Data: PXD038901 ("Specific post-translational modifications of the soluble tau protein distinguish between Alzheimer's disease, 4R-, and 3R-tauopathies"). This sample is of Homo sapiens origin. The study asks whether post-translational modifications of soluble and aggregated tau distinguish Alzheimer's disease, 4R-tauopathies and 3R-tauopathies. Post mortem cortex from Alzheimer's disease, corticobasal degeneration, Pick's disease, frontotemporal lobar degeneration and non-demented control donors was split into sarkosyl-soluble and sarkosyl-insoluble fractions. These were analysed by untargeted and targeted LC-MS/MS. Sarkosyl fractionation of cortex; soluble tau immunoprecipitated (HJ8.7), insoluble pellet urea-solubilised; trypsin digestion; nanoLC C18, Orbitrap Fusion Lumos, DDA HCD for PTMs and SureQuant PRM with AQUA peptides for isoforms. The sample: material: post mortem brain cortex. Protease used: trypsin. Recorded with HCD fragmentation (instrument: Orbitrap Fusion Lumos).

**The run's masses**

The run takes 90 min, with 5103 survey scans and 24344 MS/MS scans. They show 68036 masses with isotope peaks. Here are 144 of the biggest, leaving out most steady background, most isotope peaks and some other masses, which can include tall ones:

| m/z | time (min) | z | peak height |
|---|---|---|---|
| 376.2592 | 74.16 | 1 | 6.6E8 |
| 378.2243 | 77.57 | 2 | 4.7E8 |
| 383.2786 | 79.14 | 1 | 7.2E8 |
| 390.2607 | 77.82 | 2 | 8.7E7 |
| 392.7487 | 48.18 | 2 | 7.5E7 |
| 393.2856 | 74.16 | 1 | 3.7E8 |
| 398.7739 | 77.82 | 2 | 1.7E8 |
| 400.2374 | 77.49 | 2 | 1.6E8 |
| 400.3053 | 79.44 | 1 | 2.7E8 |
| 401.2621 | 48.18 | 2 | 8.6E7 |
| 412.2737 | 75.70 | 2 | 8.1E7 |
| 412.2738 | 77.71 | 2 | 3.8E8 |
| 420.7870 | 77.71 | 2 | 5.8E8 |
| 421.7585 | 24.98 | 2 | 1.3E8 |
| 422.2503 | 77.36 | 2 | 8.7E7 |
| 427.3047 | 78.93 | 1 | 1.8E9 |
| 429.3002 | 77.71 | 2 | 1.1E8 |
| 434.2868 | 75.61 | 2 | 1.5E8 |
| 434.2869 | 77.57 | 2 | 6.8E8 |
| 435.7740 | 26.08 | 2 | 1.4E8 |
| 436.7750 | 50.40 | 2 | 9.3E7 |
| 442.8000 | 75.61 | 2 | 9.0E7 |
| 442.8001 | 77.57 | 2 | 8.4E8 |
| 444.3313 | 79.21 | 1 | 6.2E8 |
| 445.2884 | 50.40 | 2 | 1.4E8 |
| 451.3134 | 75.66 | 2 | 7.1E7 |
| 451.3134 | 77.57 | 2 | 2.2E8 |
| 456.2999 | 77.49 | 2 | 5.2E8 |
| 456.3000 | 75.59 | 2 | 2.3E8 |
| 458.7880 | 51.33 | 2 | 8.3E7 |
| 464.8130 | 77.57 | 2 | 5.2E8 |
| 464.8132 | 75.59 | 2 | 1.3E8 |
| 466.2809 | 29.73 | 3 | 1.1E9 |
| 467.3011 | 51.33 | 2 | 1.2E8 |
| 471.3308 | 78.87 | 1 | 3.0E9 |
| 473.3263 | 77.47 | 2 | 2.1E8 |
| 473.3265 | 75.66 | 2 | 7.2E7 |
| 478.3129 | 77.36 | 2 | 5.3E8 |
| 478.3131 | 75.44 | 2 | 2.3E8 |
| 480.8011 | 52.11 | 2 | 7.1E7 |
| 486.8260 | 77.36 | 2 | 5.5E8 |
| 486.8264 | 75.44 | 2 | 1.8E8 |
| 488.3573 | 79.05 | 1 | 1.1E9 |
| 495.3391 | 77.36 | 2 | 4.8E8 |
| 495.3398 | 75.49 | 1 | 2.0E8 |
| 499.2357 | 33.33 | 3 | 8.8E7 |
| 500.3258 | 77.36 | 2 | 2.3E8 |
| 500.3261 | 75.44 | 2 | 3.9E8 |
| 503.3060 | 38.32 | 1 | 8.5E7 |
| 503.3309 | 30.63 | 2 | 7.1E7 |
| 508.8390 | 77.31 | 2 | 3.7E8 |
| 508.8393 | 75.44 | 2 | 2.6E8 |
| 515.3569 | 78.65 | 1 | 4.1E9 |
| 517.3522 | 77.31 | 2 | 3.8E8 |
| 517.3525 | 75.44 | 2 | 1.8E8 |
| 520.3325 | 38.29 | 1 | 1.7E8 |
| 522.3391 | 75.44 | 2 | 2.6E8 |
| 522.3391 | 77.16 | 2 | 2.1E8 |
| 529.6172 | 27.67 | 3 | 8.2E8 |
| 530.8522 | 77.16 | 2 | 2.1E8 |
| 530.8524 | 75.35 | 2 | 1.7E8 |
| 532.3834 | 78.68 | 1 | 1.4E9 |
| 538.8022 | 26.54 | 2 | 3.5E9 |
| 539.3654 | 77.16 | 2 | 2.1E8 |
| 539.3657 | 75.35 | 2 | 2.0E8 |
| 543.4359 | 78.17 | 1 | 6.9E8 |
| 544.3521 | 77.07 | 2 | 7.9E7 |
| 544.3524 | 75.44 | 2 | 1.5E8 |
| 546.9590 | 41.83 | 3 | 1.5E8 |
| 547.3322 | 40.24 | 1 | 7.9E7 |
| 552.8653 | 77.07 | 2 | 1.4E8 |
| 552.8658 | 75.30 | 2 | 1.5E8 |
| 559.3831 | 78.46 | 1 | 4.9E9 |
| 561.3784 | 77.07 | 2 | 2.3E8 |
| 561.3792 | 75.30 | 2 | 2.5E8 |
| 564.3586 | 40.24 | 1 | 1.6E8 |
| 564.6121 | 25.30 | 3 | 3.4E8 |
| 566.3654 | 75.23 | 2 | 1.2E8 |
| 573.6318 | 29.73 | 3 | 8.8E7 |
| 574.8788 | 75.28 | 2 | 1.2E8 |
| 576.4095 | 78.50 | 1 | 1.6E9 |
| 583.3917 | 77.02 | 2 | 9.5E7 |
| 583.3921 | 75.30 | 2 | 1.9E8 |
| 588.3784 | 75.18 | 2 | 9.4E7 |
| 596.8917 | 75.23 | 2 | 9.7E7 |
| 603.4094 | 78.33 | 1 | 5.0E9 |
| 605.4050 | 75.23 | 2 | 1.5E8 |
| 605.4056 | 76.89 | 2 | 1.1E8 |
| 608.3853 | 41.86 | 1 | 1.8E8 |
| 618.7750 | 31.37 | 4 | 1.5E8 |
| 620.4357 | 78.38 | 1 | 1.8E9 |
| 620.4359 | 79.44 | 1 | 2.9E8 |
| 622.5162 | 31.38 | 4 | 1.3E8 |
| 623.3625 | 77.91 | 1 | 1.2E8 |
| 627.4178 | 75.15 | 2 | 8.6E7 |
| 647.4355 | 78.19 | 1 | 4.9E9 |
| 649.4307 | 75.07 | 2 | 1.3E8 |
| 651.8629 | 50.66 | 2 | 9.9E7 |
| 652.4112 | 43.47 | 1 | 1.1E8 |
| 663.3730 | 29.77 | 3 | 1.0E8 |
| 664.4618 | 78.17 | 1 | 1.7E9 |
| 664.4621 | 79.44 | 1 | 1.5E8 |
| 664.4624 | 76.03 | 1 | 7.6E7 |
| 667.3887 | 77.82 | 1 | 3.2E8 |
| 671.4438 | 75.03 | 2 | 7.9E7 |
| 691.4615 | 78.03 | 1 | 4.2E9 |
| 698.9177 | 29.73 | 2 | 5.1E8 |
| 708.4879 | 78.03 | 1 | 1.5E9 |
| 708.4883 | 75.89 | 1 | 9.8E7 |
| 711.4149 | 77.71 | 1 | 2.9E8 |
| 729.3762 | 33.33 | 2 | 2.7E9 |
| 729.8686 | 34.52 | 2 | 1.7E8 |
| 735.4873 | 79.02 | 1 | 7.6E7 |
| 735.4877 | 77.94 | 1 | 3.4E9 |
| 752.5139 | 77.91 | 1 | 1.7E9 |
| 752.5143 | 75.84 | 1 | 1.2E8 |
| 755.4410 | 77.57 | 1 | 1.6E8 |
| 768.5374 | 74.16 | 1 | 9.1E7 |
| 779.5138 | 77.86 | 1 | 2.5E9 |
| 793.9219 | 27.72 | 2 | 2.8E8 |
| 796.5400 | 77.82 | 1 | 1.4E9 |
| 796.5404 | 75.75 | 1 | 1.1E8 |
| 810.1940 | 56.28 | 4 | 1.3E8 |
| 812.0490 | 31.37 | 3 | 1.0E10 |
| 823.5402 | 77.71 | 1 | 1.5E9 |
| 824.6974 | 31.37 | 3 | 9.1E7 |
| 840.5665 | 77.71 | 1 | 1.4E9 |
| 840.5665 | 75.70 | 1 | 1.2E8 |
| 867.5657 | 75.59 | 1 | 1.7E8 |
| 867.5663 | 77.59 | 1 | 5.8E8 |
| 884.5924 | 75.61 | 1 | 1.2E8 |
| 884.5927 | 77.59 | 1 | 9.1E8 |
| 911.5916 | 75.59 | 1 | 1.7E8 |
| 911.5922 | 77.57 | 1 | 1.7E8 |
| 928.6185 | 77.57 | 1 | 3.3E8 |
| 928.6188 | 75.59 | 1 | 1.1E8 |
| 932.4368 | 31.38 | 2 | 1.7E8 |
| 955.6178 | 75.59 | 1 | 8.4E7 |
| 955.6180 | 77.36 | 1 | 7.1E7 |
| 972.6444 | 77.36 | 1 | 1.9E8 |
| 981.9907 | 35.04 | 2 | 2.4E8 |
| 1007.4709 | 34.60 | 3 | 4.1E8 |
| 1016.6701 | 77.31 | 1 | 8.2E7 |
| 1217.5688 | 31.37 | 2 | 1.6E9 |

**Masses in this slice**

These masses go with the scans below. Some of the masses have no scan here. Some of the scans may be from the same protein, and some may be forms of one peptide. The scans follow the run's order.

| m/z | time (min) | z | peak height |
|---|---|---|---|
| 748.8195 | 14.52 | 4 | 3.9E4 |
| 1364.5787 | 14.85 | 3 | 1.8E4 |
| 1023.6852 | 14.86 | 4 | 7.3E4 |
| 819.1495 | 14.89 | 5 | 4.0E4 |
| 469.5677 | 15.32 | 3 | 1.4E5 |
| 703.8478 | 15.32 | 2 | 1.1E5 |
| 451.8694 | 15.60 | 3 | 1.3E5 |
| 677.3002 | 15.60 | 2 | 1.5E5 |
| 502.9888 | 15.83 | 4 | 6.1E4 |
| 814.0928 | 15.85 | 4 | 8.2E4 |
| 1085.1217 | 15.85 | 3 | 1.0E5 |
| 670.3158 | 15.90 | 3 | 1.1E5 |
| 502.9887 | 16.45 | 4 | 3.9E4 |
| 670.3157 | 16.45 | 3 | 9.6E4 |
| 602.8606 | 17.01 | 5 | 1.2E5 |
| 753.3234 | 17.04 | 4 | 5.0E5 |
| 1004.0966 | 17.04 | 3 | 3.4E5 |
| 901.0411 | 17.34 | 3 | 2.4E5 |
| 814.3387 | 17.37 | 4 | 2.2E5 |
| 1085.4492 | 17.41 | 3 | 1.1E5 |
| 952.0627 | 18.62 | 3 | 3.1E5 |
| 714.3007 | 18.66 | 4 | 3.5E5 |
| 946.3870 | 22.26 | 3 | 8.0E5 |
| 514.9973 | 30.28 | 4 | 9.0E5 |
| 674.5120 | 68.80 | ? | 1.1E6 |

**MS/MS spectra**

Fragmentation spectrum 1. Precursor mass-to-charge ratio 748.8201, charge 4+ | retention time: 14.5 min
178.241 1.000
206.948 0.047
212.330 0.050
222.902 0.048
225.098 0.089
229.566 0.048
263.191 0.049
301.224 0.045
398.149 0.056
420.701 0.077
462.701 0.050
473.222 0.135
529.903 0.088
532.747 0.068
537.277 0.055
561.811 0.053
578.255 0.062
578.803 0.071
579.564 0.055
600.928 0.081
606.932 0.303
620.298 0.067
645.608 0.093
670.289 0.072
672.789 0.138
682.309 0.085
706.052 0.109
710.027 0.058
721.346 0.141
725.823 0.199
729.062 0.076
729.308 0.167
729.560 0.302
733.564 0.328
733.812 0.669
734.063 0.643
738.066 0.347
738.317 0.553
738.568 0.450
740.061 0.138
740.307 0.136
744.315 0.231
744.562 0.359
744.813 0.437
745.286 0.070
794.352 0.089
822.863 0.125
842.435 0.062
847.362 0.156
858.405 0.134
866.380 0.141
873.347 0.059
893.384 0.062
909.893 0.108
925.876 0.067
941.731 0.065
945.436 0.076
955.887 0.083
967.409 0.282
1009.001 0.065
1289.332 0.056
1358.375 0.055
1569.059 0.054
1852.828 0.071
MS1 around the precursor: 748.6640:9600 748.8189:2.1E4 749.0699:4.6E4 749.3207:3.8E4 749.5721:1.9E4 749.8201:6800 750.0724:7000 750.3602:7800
Rank 1: [+43.0058]-QGSHYEQSVDSSGHSGSHHSHTTSQER, probability 65%
Source protein: Filaggrin (FLG, P20930), if the peptide is right
Explained peaks:
420.701	y7-H2O(2+)
473.222	y8(2+)
529.903	y14(3+)
532.747	y9-H2O(2+)
606.932	y17(3+)
620.298	y5
682.309	y12(2+)
706.052	y26(4+)
721.346	y6
725.823	y13(2+)
744.315	precursor-H2O(4+)
744.562	precursor-NH3(4+)
744.813	precursor-NH3(4+)+i
745.286	b6
794.352	y14(2+)
822.863	y15(2+)
847.362	y23(3+)
858.405	y7
866.380	y16(2+)
873.347	b7
909.893	y17(2+)
945.436	y8
955.887	b18(2+)
967.409	y18(2+)

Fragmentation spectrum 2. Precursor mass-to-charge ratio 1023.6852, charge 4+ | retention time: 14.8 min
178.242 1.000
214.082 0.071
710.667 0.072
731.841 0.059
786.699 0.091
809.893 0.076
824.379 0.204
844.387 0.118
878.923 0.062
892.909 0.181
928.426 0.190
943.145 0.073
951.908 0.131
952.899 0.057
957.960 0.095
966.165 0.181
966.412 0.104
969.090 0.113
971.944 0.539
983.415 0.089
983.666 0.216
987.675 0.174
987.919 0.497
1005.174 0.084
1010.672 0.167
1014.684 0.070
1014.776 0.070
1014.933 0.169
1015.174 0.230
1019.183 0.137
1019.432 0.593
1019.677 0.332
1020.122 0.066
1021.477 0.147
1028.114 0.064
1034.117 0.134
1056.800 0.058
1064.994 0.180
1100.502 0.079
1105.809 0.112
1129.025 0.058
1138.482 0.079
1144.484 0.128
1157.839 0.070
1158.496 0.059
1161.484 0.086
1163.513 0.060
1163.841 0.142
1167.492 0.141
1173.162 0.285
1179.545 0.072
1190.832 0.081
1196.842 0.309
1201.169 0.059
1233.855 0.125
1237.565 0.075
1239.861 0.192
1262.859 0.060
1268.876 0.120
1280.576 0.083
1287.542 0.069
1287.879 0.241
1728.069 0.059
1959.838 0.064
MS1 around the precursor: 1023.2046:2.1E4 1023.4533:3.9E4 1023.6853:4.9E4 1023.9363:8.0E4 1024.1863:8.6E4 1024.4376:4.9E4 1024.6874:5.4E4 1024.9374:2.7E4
Rank 1: GSSGSQASDSEGHSEESDTQSVSAHGQAGPHQQSHQESTR, probability 90%
Source protein: Filaggrin (FLG, P20930)
Explained peaks:
214.082	b3-H2O
731.841	y13(2+)
786.699	y22(3+)
824.379	y15(2+)
844.387	y7
892.909	y16(2+)
928.426	y17(2+)
969.090	y27(3+)
971.944	y18(2+)
1014.776	y28(3+)
1019.183	precursor-H2O(4+)
1019.432	precursor-NH3(4+)
1019.677	precursor-NH3(4+)+i
1021.477	y19(2+)
1064.994	y20(2+)
1100.502	y9
1105.809	y31(3+)
1129.025	y21(2+)
1173.162	y33(3+)
1179.545	y22(2+)
1196.842	y34(3+)
1237.565	y10
1280.576	y24(2+)
1287.542	y37(3+)
1287.879	y37(3+)+i

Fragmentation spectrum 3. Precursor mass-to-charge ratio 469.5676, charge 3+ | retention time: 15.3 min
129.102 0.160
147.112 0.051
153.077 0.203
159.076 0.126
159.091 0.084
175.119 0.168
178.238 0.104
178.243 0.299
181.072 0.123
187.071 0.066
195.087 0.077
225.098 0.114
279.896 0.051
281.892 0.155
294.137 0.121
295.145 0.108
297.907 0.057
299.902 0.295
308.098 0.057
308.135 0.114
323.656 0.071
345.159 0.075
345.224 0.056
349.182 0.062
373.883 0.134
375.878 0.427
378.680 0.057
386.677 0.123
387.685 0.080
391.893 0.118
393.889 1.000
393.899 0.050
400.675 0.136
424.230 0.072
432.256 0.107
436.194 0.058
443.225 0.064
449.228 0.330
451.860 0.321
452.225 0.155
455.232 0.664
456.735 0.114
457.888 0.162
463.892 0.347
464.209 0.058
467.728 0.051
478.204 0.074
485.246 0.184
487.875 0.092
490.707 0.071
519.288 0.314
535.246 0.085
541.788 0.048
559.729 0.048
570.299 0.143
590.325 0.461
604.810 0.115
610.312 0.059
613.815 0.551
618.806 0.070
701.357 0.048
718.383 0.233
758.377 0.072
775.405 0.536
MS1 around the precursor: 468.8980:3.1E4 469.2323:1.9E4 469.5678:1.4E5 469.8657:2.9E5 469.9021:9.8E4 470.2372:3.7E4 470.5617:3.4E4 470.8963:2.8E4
Rank 1: [+43.0058]-HSGIGHGQASSAVR, probability 90%
Source protein: Filaggrin (FLG, P20930)
Explained peaks:
153.077	a1
175.119	y1
181.072	b1
345.159	b7(2+)
345.224	y3
400.675	b8-NH3(2+)
432.256	y4
436.194	b9-NH3(2+)
456.735	y9(2+)
463.892	precursor-NH3(3+)
485.246	y10(2+)
519.288	y5
541.788	y11(2+)
570.299	y12(2+)
590.325	y6
604.810	y13-H2O(2+)
613.815	y13(2+)
701.357	y7-NH3
718.383	y7
758.377	y8-NH3
775.405	y8

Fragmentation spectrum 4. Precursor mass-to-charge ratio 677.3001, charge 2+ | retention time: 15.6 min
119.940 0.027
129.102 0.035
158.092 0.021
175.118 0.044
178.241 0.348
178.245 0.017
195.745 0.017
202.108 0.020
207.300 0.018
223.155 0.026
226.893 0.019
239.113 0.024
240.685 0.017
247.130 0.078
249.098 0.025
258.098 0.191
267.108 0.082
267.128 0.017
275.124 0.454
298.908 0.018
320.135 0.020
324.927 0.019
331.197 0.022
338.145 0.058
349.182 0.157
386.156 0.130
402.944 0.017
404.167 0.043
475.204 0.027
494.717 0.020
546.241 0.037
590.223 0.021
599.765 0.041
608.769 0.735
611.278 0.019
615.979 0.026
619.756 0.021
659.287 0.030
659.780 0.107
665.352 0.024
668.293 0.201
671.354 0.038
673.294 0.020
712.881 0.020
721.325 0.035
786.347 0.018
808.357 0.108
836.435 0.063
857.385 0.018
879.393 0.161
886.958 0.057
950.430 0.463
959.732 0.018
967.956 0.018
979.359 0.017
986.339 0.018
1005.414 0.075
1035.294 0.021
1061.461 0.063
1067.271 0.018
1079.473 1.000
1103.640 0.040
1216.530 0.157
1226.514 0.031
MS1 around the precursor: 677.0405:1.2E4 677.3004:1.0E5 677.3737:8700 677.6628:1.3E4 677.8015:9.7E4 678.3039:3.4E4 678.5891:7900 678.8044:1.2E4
Rank 1: HHEAASWADSSR, probability 99%
Source protein: Filaggrin (FLG, P20930)
Explained peaks:
158.092	y1-NH3
175.118	y1
239.113	int. HE-CO
247.130	a2
249.098	int. HE-H2O
267.108	int. HE
275.124	b2
320.135	int. HEA-H2O
338.145	int. HEA
349.182	y3
386.156	b3-H2O
404.167	b3
475.204	b4
546.241	b5
599.765	y11-H2O(2+)
608.769	y11(2+)
668.293	precursor-H2O(2+)
721.325	y6
808.357	y7
879.393	y8
950.430	y9
1005.414	b9
1061.461	y10-H2O
1079.473	y10
1216.530	y11

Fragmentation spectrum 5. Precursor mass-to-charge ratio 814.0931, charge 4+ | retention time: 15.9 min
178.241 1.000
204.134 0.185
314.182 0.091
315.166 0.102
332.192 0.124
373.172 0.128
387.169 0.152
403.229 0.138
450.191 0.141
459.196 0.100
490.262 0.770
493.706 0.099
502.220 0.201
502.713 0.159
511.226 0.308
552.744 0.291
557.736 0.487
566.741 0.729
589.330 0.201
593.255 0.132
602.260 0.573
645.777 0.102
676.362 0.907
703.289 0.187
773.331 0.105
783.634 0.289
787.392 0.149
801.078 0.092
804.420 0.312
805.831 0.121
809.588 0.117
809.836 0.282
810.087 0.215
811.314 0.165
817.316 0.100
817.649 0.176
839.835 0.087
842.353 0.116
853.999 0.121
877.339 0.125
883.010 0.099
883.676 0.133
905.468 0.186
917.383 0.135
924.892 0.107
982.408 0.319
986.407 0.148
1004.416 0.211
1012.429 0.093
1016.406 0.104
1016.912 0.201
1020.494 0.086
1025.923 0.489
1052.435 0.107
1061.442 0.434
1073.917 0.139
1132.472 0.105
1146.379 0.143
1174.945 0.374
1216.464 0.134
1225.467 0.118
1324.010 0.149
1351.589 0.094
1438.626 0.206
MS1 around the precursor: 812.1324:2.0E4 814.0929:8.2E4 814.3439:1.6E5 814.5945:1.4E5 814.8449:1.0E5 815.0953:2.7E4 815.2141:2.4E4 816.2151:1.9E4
Rank 1: DSGHRGYSGSQASDSEGHSEDSDTQSVSAQGK, probability 99%
Source protein: Filaggrin (FLG, P20930)
Explained peaks:
204.134	y2
314.182	y3-H2O
315.166	y3-NH3
332.192	y3
387.169	b7(2+)
403.229	y4
450.191	b9-H2O(2+)
459.196	b9(2+)
490.262	y5
493.706	b10-H2O(2+)
502.713	b10(2+)
557.736	b11-H2O(2+)
566.741	b11(2+)
589.330	y6
593.255	b12-H2O(2+)
602.260	b12(2+)
645.777	b13(2+)
676.362	y7
703.289	b14(2+)
773.331	b7
783.634	b23(3+)
787.392	y8-NH3
804.420	y8
809.588	precursor-H2O(4+)
809.836	precursor-NH3(4+)
810.087	precursor-NH3(4+)+i
817.316	b24(3+)
817.649	b24(3+)+i
839.835	b17(2+)
842.353	b8-H2O
905.468	y9
917.383	b9
924.892	y18(2+)
982.408	y19(2+)
986.407	b10-H2O
1004.416	b10
1016.406	b20(2+)
1016.912	y20-H2O(2+)
1020.494	y10
1025.923	y20(2+)
1052.435	y21-H2O(2+)
1061.442	y21(2+)
1073.917	b21(2+)
1132.472	b11
1174.945	b23(2+)
1216.464	b24-H2O(2+)
1225.467	b24(2+)
1324.010	b26-H2O(2+)
1351.589	y13
1438.626	y14

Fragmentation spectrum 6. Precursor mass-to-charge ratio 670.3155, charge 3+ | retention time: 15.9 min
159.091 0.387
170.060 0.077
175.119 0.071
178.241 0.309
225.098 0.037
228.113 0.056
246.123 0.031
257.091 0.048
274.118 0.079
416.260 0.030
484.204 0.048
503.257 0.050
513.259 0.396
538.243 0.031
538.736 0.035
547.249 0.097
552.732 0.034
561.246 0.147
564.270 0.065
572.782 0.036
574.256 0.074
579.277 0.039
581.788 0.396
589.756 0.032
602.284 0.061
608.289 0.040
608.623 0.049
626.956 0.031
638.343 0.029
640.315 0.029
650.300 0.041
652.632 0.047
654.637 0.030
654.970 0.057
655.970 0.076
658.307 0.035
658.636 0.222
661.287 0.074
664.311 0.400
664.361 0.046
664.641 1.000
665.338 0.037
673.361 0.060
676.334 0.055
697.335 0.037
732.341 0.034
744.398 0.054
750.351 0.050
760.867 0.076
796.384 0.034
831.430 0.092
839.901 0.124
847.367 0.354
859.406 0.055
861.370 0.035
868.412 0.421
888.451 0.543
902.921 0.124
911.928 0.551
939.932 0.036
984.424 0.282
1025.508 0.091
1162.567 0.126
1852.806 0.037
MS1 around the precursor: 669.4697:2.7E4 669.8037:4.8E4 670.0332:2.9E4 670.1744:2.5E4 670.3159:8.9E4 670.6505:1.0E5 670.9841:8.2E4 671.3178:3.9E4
Rank 1: WSGSASRN[+0.9840]HHGSAQEQLR, probability 95%
Source protein: Filaggrin (FLG, P20930)
Explained peaks:
159.091	W immonium
175.119	y1
246.123	a2
274.118	b2
416.260	y3
484.204	b9-NH3(2+)
513.259	y9(2+)
552.732	b10-NH3(2+)
561.246	b10(2+)
572.782	y10-H2O(2+)
579.277	y16(3+)
581.788	y10(2+)
589.756	b11(2+)
608.289	y17(3+)
608.623	y17(3+)+i
664.311	precursor-H2O(3+)
664.641	precursor-NH3(3+)
673.361	y5
732.341	b7
744.398	y6
760.867	y13(2+)
796.384	y14(2+)
831.430	y7
839.901	y15(2+)
847.367	b8
859.406	y16-H2O(2+)
861.370	b16(2+)
868.412	y16(2+)
888.451	y8
902.921	y17-H2O(2+)
911.928	y17(2+)
984.424	b9
1025.508	y9
1162.567	y10

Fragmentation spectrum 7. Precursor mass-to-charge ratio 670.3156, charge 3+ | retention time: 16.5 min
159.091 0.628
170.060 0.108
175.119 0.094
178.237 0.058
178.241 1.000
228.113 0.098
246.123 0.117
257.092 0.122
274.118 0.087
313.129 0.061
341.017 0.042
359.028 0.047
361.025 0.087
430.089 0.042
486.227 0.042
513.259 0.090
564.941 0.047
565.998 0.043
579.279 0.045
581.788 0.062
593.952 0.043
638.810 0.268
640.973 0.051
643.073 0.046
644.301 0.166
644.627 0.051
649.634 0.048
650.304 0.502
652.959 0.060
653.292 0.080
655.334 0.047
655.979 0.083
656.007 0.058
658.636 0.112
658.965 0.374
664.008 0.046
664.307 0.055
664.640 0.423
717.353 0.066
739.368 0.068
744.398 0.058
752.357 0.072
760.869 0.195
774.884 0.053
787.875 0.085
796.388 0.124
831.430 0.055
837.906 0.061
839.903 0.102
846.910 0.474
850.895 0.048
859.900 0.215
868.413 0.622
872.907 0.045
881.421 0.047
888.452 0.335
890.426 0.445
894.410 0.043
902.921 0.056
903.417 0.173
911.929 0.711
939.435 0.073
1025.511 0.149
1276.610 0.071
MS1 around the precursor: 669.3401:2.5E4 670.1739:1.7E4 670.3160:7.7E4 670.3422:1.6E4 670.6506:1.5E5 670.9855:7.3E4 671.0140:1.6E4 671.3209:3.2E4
Same precursor as scan 6. A modification may sit on another residue here, which would move the fragments between the two sites. Recurring here: that scan's y9(2+), y10(2+), y13(2+), y14(2+), y15(2+), y16(2+), y16(3+) and y17(2+).
Rank 1: WSGSASR[+0.9840]NHHGSAQEQLR, probability 85%
Source protein: Filaggrin (FLG, P20930)
Explained peaks:
159.091	W immonium
175.119	y1
246.123	a2
274.118	b2
313.129	b3-H2O
513.259	y9(2+)
579.279	y16(3+)
581.788	y10(2+)
638.810	y11(2+)
664.307	precursor-H2O(3+)
664.640	precursor-NH3(3+)
717.353	y12(2+)
744.398	y6
752.357	y13-NH3(2+)
760.869	y13(2+)
787.875	y14-NH3(2+)
796.388	y14(2+)
831.430	y7
839.903	y15(2+)
859.900	y16-NH3(2+)
868.413	y16(2+)
888.452	y8
902.921	y17-H2O(2+)
903.417	y17-NH3(2+)
911.929	y17(2+)
1025.511	y9
1276.610	y11

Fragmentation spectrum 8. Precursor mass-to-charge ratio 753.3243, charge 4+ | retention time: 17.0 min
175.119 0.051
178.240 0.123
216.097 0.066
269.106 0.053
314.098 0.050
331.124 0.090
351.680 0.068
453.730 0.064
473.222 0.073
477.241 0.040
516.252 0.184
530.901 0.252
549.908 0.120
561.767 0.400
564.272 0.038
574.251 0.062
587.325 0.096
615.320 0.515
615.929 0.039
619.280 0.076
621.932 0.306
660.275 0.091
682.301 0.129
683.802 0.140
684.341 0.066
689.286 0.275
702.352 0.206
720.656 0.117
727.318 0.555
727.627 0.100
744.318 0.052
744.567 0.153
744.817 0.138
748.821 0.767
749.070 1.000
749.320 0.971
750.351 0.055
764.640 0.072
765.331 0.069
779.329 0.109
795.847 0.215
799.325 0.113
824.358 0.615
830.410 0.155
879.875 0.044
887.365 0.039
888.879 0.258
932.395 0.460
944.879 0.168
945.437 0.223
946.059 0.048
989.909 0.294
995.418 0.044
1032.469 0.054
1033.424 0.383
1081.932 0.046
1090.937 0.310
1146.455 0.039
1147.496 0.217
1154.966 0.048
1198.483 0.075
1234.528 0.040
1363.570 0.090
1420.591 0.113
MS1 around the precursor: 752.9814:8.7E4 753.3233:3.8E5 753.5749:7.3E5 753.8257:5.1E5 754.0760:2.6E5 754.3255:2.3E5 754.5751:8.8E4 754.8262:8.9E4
Rank 1: RQGSSVSQDSDSEGHSEDSERWSGSASR, probability 99%
Source protein: Filaggrin (FLG, P20930)
Explained peaks:
175.119	y1
216.097	int. SQ
331.124	int. SQD
351.680	b7(2+)
453.730	y8(2+)
473.222	b9(2+)
477.241	y5
516.252	b5
530.901	y14(3+)
549.908	y15(3+)
561.767	y10(2+)
564.272	y6
574.251	b11(2+)
587.325	a6
615.320	b6
619.280	y11(2+)
621.932	y17(3+)
660.275	y18(3+)
683.802	y12(2+)
684.341	b7-H2O
689.286	y19(3+)
702.352	b7
727.318	y13(2+)
727.627	y20(3+)
748.821	precursor-H2O(4+)
749.070	precursor-NH3(4+)
749.320	precursor-NH3(4+)+i
750.351	y7
779.329	b15(2+)
795.847	y14(2+)
799.325	y22(3+)
824.358	y15(2+)
830.410	b8
879.875	y16-H2O(2+)
887.365	b17(2+)
888.879	y16(2+)
932.395	y17(2+)
944.879	b18(2+)
945.437	b9
946.059	b27(3+)
989.909	y18(2+)
1032.469	b10
1033.424	y19(2+)
1081.932	y20-H2O(2+)
1090.937	y20(2+)
1146.455	y21-NH3(2+)
1147.496	b11
1154.966	y21(2+)
1198.483	y22(2+)
1234.528	b12
1363.570	b13
1420.591	b14

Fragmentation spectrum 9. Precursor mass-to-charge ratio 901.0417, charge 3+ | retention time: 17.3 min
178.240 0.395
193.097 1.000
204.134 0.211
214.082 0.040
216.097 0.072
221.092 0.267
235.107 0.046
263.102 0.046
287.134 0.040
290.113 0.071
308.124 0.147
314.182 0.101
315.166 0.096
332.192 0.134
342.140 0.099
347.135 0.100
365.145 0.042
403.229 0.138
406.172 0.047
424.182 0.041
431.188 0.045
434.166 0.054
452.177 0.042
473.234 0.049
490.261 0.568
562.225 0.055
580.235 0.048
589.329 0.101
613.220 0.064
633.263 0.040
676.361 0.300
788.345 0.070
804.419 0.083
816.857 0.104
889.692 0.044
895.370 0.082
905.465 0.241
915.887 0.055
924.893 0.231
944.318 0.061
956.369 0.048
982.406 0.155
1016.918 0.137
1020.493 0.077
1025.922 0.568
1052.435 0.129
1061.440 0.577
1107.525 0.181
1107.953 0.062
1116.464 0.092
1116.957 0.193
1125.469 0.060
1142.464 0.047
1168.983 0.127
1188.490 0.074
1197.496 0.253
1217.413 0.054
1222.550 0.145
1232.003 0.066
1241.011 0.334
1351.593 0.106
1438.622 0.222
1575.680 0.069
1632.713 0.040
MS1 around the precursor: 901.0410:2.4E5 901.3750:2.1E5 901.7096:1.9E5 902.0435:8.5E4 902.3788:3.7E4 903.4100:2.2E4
Against scan 5, the neutral mass is about 552.24 Da lighter. Shared peaks include that scan's y9, y10, y13, y14, y18(2+), y19(2+), y20(2+) and y21(2+). Shifted by that mass: that scan's b7 to 221.092 (b2 here), b9 to 365.145 (b4 here), b10 to 452.177 (b5 here), b11 to 580.235 (b6 here).
Rank 1: GYSGSQASDSEGHSEDSDTQSVSAQGK, probability 99%
Source protein: Filaggrin (FLG, P20930)
Explained peaks:
193.097	a2
204.134	y2
216.097	int. SQ
221.092	b2
287.134	int. SQA
290.113	b3-H2O
308.124	b3
314.182	y3-H2O
315.166	y3-NH3
332.192	y3
347.135	b4-H2O
365.145	b4
403.229	y4
424.182	a5
434.166	b5-H2O
452.177	b5
473.234	y5-NH3
490.261	y5
562.225	b6-H2O
580.235	b6
589.329	y6
633.263	b7-H2O
676.361	y7
788.345	y15(2+)
804.419	y8
816.857	y16(2+)
895.370	precursor-NH3(3+)
905.465	y9
915.887	y18-H2O(2+)
924.893	y18(2+)
982.406	y19(2+)
1016.918	y20-H2O(2+)
1020.493	y10
1025.922	y20(2+)
1052.435	y21-H2O(2+)
1061.440	y21(2+)
1107.525	y11
1116.464	y22-H2O(2+)
1116.957	y22-NH3(2+)
1125.469	y22(2+)
1168.983	y23(2+)
1188.490	y24-H2O(2+)
1197.496	y24(2+)
1222.550	y12
1232.003	y25-H2O(2+)
1241.011	y25(2+)
1351.593	y13
1438.622	y14
1575.680	y15
1632.713	y16

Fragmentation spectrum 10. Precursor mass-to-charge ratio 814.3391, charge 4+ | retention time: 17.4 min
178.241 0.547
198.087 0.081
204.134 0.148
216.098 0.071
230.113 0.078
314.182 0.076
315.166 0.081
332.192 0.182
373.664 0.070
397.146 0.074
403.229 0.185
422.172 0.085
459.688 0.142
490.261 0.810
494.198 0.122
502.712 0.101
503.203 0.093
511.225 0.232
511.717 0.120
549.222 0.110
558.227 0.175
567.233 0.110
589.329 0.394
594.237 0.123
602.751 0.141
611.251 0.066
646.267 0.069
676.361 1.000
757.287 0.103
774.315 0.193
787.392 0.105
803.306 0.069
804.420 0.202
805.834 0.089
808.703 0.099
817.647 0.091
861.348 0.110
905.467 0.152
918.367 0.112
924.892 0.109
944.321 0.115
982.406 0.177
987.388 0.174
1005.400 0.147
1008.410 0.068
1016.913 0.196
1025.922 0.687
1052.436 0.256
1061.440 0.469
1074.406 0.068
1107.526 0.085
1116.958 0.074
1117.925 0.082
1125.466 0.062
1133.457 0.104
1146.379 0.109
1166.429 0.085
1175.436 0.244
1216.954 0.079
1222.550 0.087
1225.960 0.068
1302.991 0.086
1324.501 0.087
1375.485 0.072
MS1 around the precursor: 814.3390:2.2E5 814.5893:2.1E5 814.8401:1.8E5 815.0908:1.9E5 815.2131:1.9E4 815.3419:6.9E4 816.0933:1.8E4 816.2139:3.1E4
Compared with scan 5, this peptide measures about 0.98 Da heavier. Recurring here: that scan's y6, y7, y8, y9, y18(2+), y19(2+), y20(2+) and y21(2+). Moved by the same mass, divided by the ion's charge: that scan's b7 to 774.315, b9 to 918.367, b9(2+) to 459.688, b10 to 1005.400, b10(2+) to 503.203.
Rank 1: DSGHR[+0.9840]GYSGSQASDSEGHSEDSDTQSVSAQGK, probability 90%
Source protein: Filaggrin (FLG, P20930)
Explained peaks:
198.087	int. SQ-H2O
204.134	y2
216.098	int. SQ
230.113	int. TQ
314.182	y3-H2O
315.166	y3-NH3
332.192	y3
397.146	b4
403.229	y4
422.172	b8-H2O(2+)
459.688	b9(2+)
490.261	y5
494.198	b10-H2O(2+)
503.203	b10(2+)
558.227	b11-H2O(2+)
567.233	b11(2+)
589.329	y6
602.751	b12(2+)
611.251	b6
646.267	b13(2+)
676.361	y7
757.287	b7-NH3
774.315	b7
787.392	y8-NH3
803.306	b16-NH3(2+)
804.420	y8
817.647	b24(3+)
861.348	b8
905.467	y9
918.367	b9
924.892	y18(2+)
982.406	y19(2+)
987.388	b10-H2O
1005.400	b10
1025.922	y20(2+)
1052.436	y21-H2O(2+)
1061.440	y21(2+)
1074.406	b21(2+)
1107.526	y11
1116.958	y22-NH3(2+)
1117.925	b22(2+)
1125.466	y22(2+)
1133.457	b11
1166.429	b23-H2O(2+)
1175.436	b23(2+)
1216.954	b24-H2O(2+)
1222.550	y12
1225.960	b24(2+)
1324.501	b26-H2O(2+)

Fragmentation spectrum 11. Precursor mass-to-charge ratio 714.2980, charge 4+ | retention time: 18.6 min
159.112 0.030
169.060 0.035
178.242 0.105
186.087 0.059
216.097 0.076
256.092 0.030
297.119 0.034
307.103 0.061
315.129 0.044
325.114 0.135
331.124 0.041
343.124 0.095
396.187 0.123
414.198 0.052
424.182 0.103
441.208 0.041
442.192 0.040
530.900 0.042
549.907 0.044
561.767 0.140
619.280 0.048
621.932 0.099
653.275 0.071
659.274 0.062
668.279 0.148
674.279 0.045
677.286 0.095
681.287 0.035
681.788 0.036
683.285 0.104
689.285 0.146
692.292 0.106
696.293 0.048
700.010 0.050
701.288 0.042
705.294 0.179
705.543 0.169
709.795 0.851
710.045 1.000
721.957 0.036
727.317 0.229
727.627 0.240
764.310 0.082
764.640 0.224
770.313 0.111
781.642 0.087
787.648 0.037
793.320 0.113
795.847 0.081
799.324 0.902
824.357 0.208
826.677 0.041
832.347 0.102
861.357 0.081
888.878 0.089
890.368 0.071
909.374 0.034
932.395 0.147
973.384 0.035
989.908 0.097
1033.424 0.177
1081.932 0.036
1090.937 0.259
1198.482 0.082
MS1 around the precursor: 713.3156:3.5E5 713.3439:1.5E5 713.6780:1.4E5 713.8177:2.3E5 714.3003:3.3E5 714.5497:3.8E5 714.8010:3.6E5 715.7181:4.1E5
Relative to scan 8, the neutral mass is about 156.11 Da lighter. Shared peaks include scan 8's y17(3+), y18(2+), y19(2+), y19(3+), y20(2+), y20(3+), y22(2+) and y22(3+).
Rank 1: QGSSVSQDSDSEGHSEDSERWSGSASR, probability 99%
Source protein: Filaggrin (FLG, P20930)
Explained peaks:
169.060	b2-NH3
186.087	b2
216.097	int. SQ
256.092	b3-NH3
331.124	int. SQD
343.124	b4-NH3
441.208	b5-H2O
442.192	b5-NH3
530.900	y14(3+)
549.907	y15(3+)
561.767	y10(2+)
619.280	y11(2+)
621.932	y17(3+)
689.285	y19(3+)
709.795	precursor-H2O(4+)
710.045	precursor-NH3(4+)
727.317	y13(2+)
727.627	y20(3+)
764.310	b21(3+)
770.313	y21(3+)
793.320	b22(3+)
795.847	y14(2+)
799.324	y22(3+)
824.357	y15(2+)
832.347	y23(3+)
861.357	y24(3+)
888.878	y16(2+)
890.368	y25(3+)
909.374	y26(3+)
932.395	y17(2+)
973.384	b10-H2O
989.908	y18(2+)
1033.424	y19(2+)
1081.932	y20-H2O(2+)
1090.937	y20(2+)
1198.482	y22(2+)

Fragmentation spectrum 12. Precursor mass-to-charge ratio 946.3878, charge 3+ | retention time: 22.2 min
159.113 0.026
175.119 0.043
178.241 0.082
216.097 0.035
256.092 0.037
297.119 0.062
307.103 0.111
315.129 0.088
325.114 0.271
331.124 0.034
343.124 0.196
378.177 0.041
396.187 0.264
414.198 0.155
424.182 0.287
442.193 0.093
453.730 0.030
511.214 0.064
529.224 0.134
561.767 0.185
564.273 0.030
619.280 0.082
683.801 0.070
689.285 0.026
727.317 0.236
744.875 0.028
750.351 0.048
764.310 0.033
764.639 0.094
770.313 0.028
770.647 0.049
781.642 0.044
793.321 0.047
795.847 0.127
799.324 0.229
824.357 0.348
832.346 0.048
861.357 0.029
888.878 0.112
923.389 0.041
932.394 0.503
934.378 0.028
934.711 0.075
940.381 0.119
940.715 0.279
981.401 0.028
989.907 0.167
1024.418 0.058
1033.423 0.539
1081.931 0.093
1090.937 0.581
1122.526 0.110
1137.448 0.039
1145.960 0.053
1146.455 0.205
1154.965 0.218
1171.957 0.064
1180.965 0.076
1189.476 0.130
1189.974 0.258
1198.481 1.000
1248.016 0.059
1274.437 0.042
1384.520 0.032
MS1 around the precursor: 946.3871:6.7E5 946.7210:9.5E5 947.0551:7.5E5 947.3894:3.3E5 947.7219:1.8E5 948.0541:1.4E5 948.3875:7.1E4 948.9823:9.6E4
Against scan 11, this peptide measures about 17.02 Da lighter. The peaks in common include scan 11's y15(2+), y16(2+), y17(2+), y18(2+), y19(2+), y20(2+), y22(2+) and y24(3+).
Rank 1: [-17.0265]-QGSSVSQDSDSEGHSEDSERWSGSASR, probability 99%
Source protein: Filaggrin (FLG, P20930)
Explained peaks:
175.119	y1
216.097	int. SQ
256.092	b3
315.129	a4
325.114	b4-H2O
331.124	int. SQD
343.124	b4
414.198	a5
424.182	b5-H2O
442.193	b5
453.730	y8(2+)
511.214	b6-H2O
529.224	b6
561.767	y10(2+)
564.273	y6
619.280	y11(2+)
683.801	y12(2+)
727.317	y13(2+)
750.351	y7
795.847	y14(2+)
824.357	y15(2+)
861.357	y24(3+)
888.878	y16(2+)
923.389	y17-H2O(2+)
932.394	y17(2+)
940.381	precursor-H2O(3+)
940.715	precursor-NH3(3+)
981.401	y18-NH3(2+)
989.907	y18(2+)
1024.418	y19-H2O(2+)
1033.423	y19(2+)
1081.931	y20-H2O(2+)
1090.937	y20(2+)
1122.526	y10
1137.448	b21(2+)
1145.960	y21-H2O(2+)
1146.455	y21-NH3(2+)
1154.965	y21(2+)
1171.957	b22-H2O(2+)
1180.965	b22(2+)
1189.476	y22-H2O(2+)
1189.974	y22-NH3(2+)
1198.481	y22(2+)
1248.016	y23(2+)
1384.520	b14

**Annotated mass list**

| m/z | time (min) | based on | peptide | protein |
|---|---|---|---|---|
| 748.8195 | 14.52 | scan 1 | [+43.0058]-QGSHYEQSVDSSGHSGSHHSHTTSQER (uncertain) | FLG, if the peptide is right |
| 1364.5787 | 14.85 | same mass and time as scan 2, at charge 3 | GSSGSQASDSEGHSEESDTQSVSAHGQAGPHQQSHQESTR | FLG |
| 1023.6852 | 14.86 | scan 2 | GSSGSQASDSEGHSEESDTQSVSAHGQAGPHQQSHQESTR | FLG |
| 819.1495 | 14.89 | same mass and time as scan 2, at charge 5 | GSSGSQASDSEGHSEESDTQSVSAHGQAGPHQQSHQESTR | FLG |
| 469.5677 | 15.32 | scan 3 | [+43.0058]-HSGIGHGQASSAVR | FLG |
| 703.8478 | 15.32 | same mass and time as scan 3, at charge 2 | [+43.0058]-HSGIGHGQASSAVR | FLG |
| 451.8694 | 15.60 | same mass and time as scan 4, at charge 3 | HHEAASWADSSR | FLG |
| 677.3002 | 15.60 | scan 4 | HHEAASWADSSR | FLG |
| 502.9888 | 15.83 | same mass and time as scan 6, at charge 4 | WSGSASRN[+0.9840]HHGSAQEQLR | FLG |
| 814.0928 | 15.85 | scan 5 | DSGHRGYSGSQASDSEGHSEDSDTQSVSAQGK | FLG |
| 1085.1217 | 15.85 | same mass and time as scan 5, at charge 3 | DSGHRGYSGSQASDSEGHSEDSDTQSVSAQGK | FLG |
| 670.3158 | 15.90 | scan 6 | WSGSASRN[+0.9840]HHGSAQEQLR | FLG |
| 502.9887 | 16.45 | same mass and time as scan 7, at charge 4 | WSGSASR[+0.9840]NHHGSAQEQLR | FLG |
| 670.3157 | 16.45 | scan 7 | WSGSASR[+0.9840]NHHGSAQEQLR | FLG |
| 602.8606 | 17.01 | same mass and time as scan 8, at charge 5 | RQGSSVSQDSDSEGHSEDSERWSGSASR | FLG |
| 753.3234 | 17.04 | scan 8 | RQGSSVSQDSDSEGHSEDSERWSGSASR | FLG |
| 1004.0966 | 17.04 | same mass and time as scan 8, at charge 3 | RQGSSVSQDSDSEGHSEDSERWSGSASR | FLG |
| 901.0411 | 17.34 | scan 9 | GYSGSQASDSEGHSEDSDTQSVSAQGK | FLG |
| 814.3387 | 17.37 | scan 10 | DSGHR[+0.9840]GYSGSQASDSEGHSEDSDTQSVSAQGK | FLG |
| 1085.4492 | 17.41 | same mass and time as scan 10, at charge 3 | DSGHR[+0.9840]GYSGSQASDSEGHSEDSDTQSVSAQGK | FLG |
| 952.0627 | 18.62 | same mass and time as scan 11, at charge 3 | QGSSVSQDSDSEGHSEDSERWSGSASR | FLG |
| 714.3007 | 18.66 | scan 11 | QGSSVSQDSDSEGHSEDSERWSGSASR | FLG |
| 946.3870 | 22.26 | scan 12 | [-17.0265]-QGSSVSQDSDSEGHSEDSERWSGSASR | FLG |
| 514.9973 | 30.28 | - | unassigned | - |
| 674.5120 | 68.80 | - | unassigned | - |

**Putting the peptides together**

- Scans 2, 3, 4, 5, 6, 7, 8, 9, 10, 11 and 12: 8 peptides of Filaggrin (FLG, P20930). These scans cover residues 941-968, 1237-1248, 1713-1752, 2019-2064 and 2583-2600 of its 4061 residues. Scan 1 may belong here too.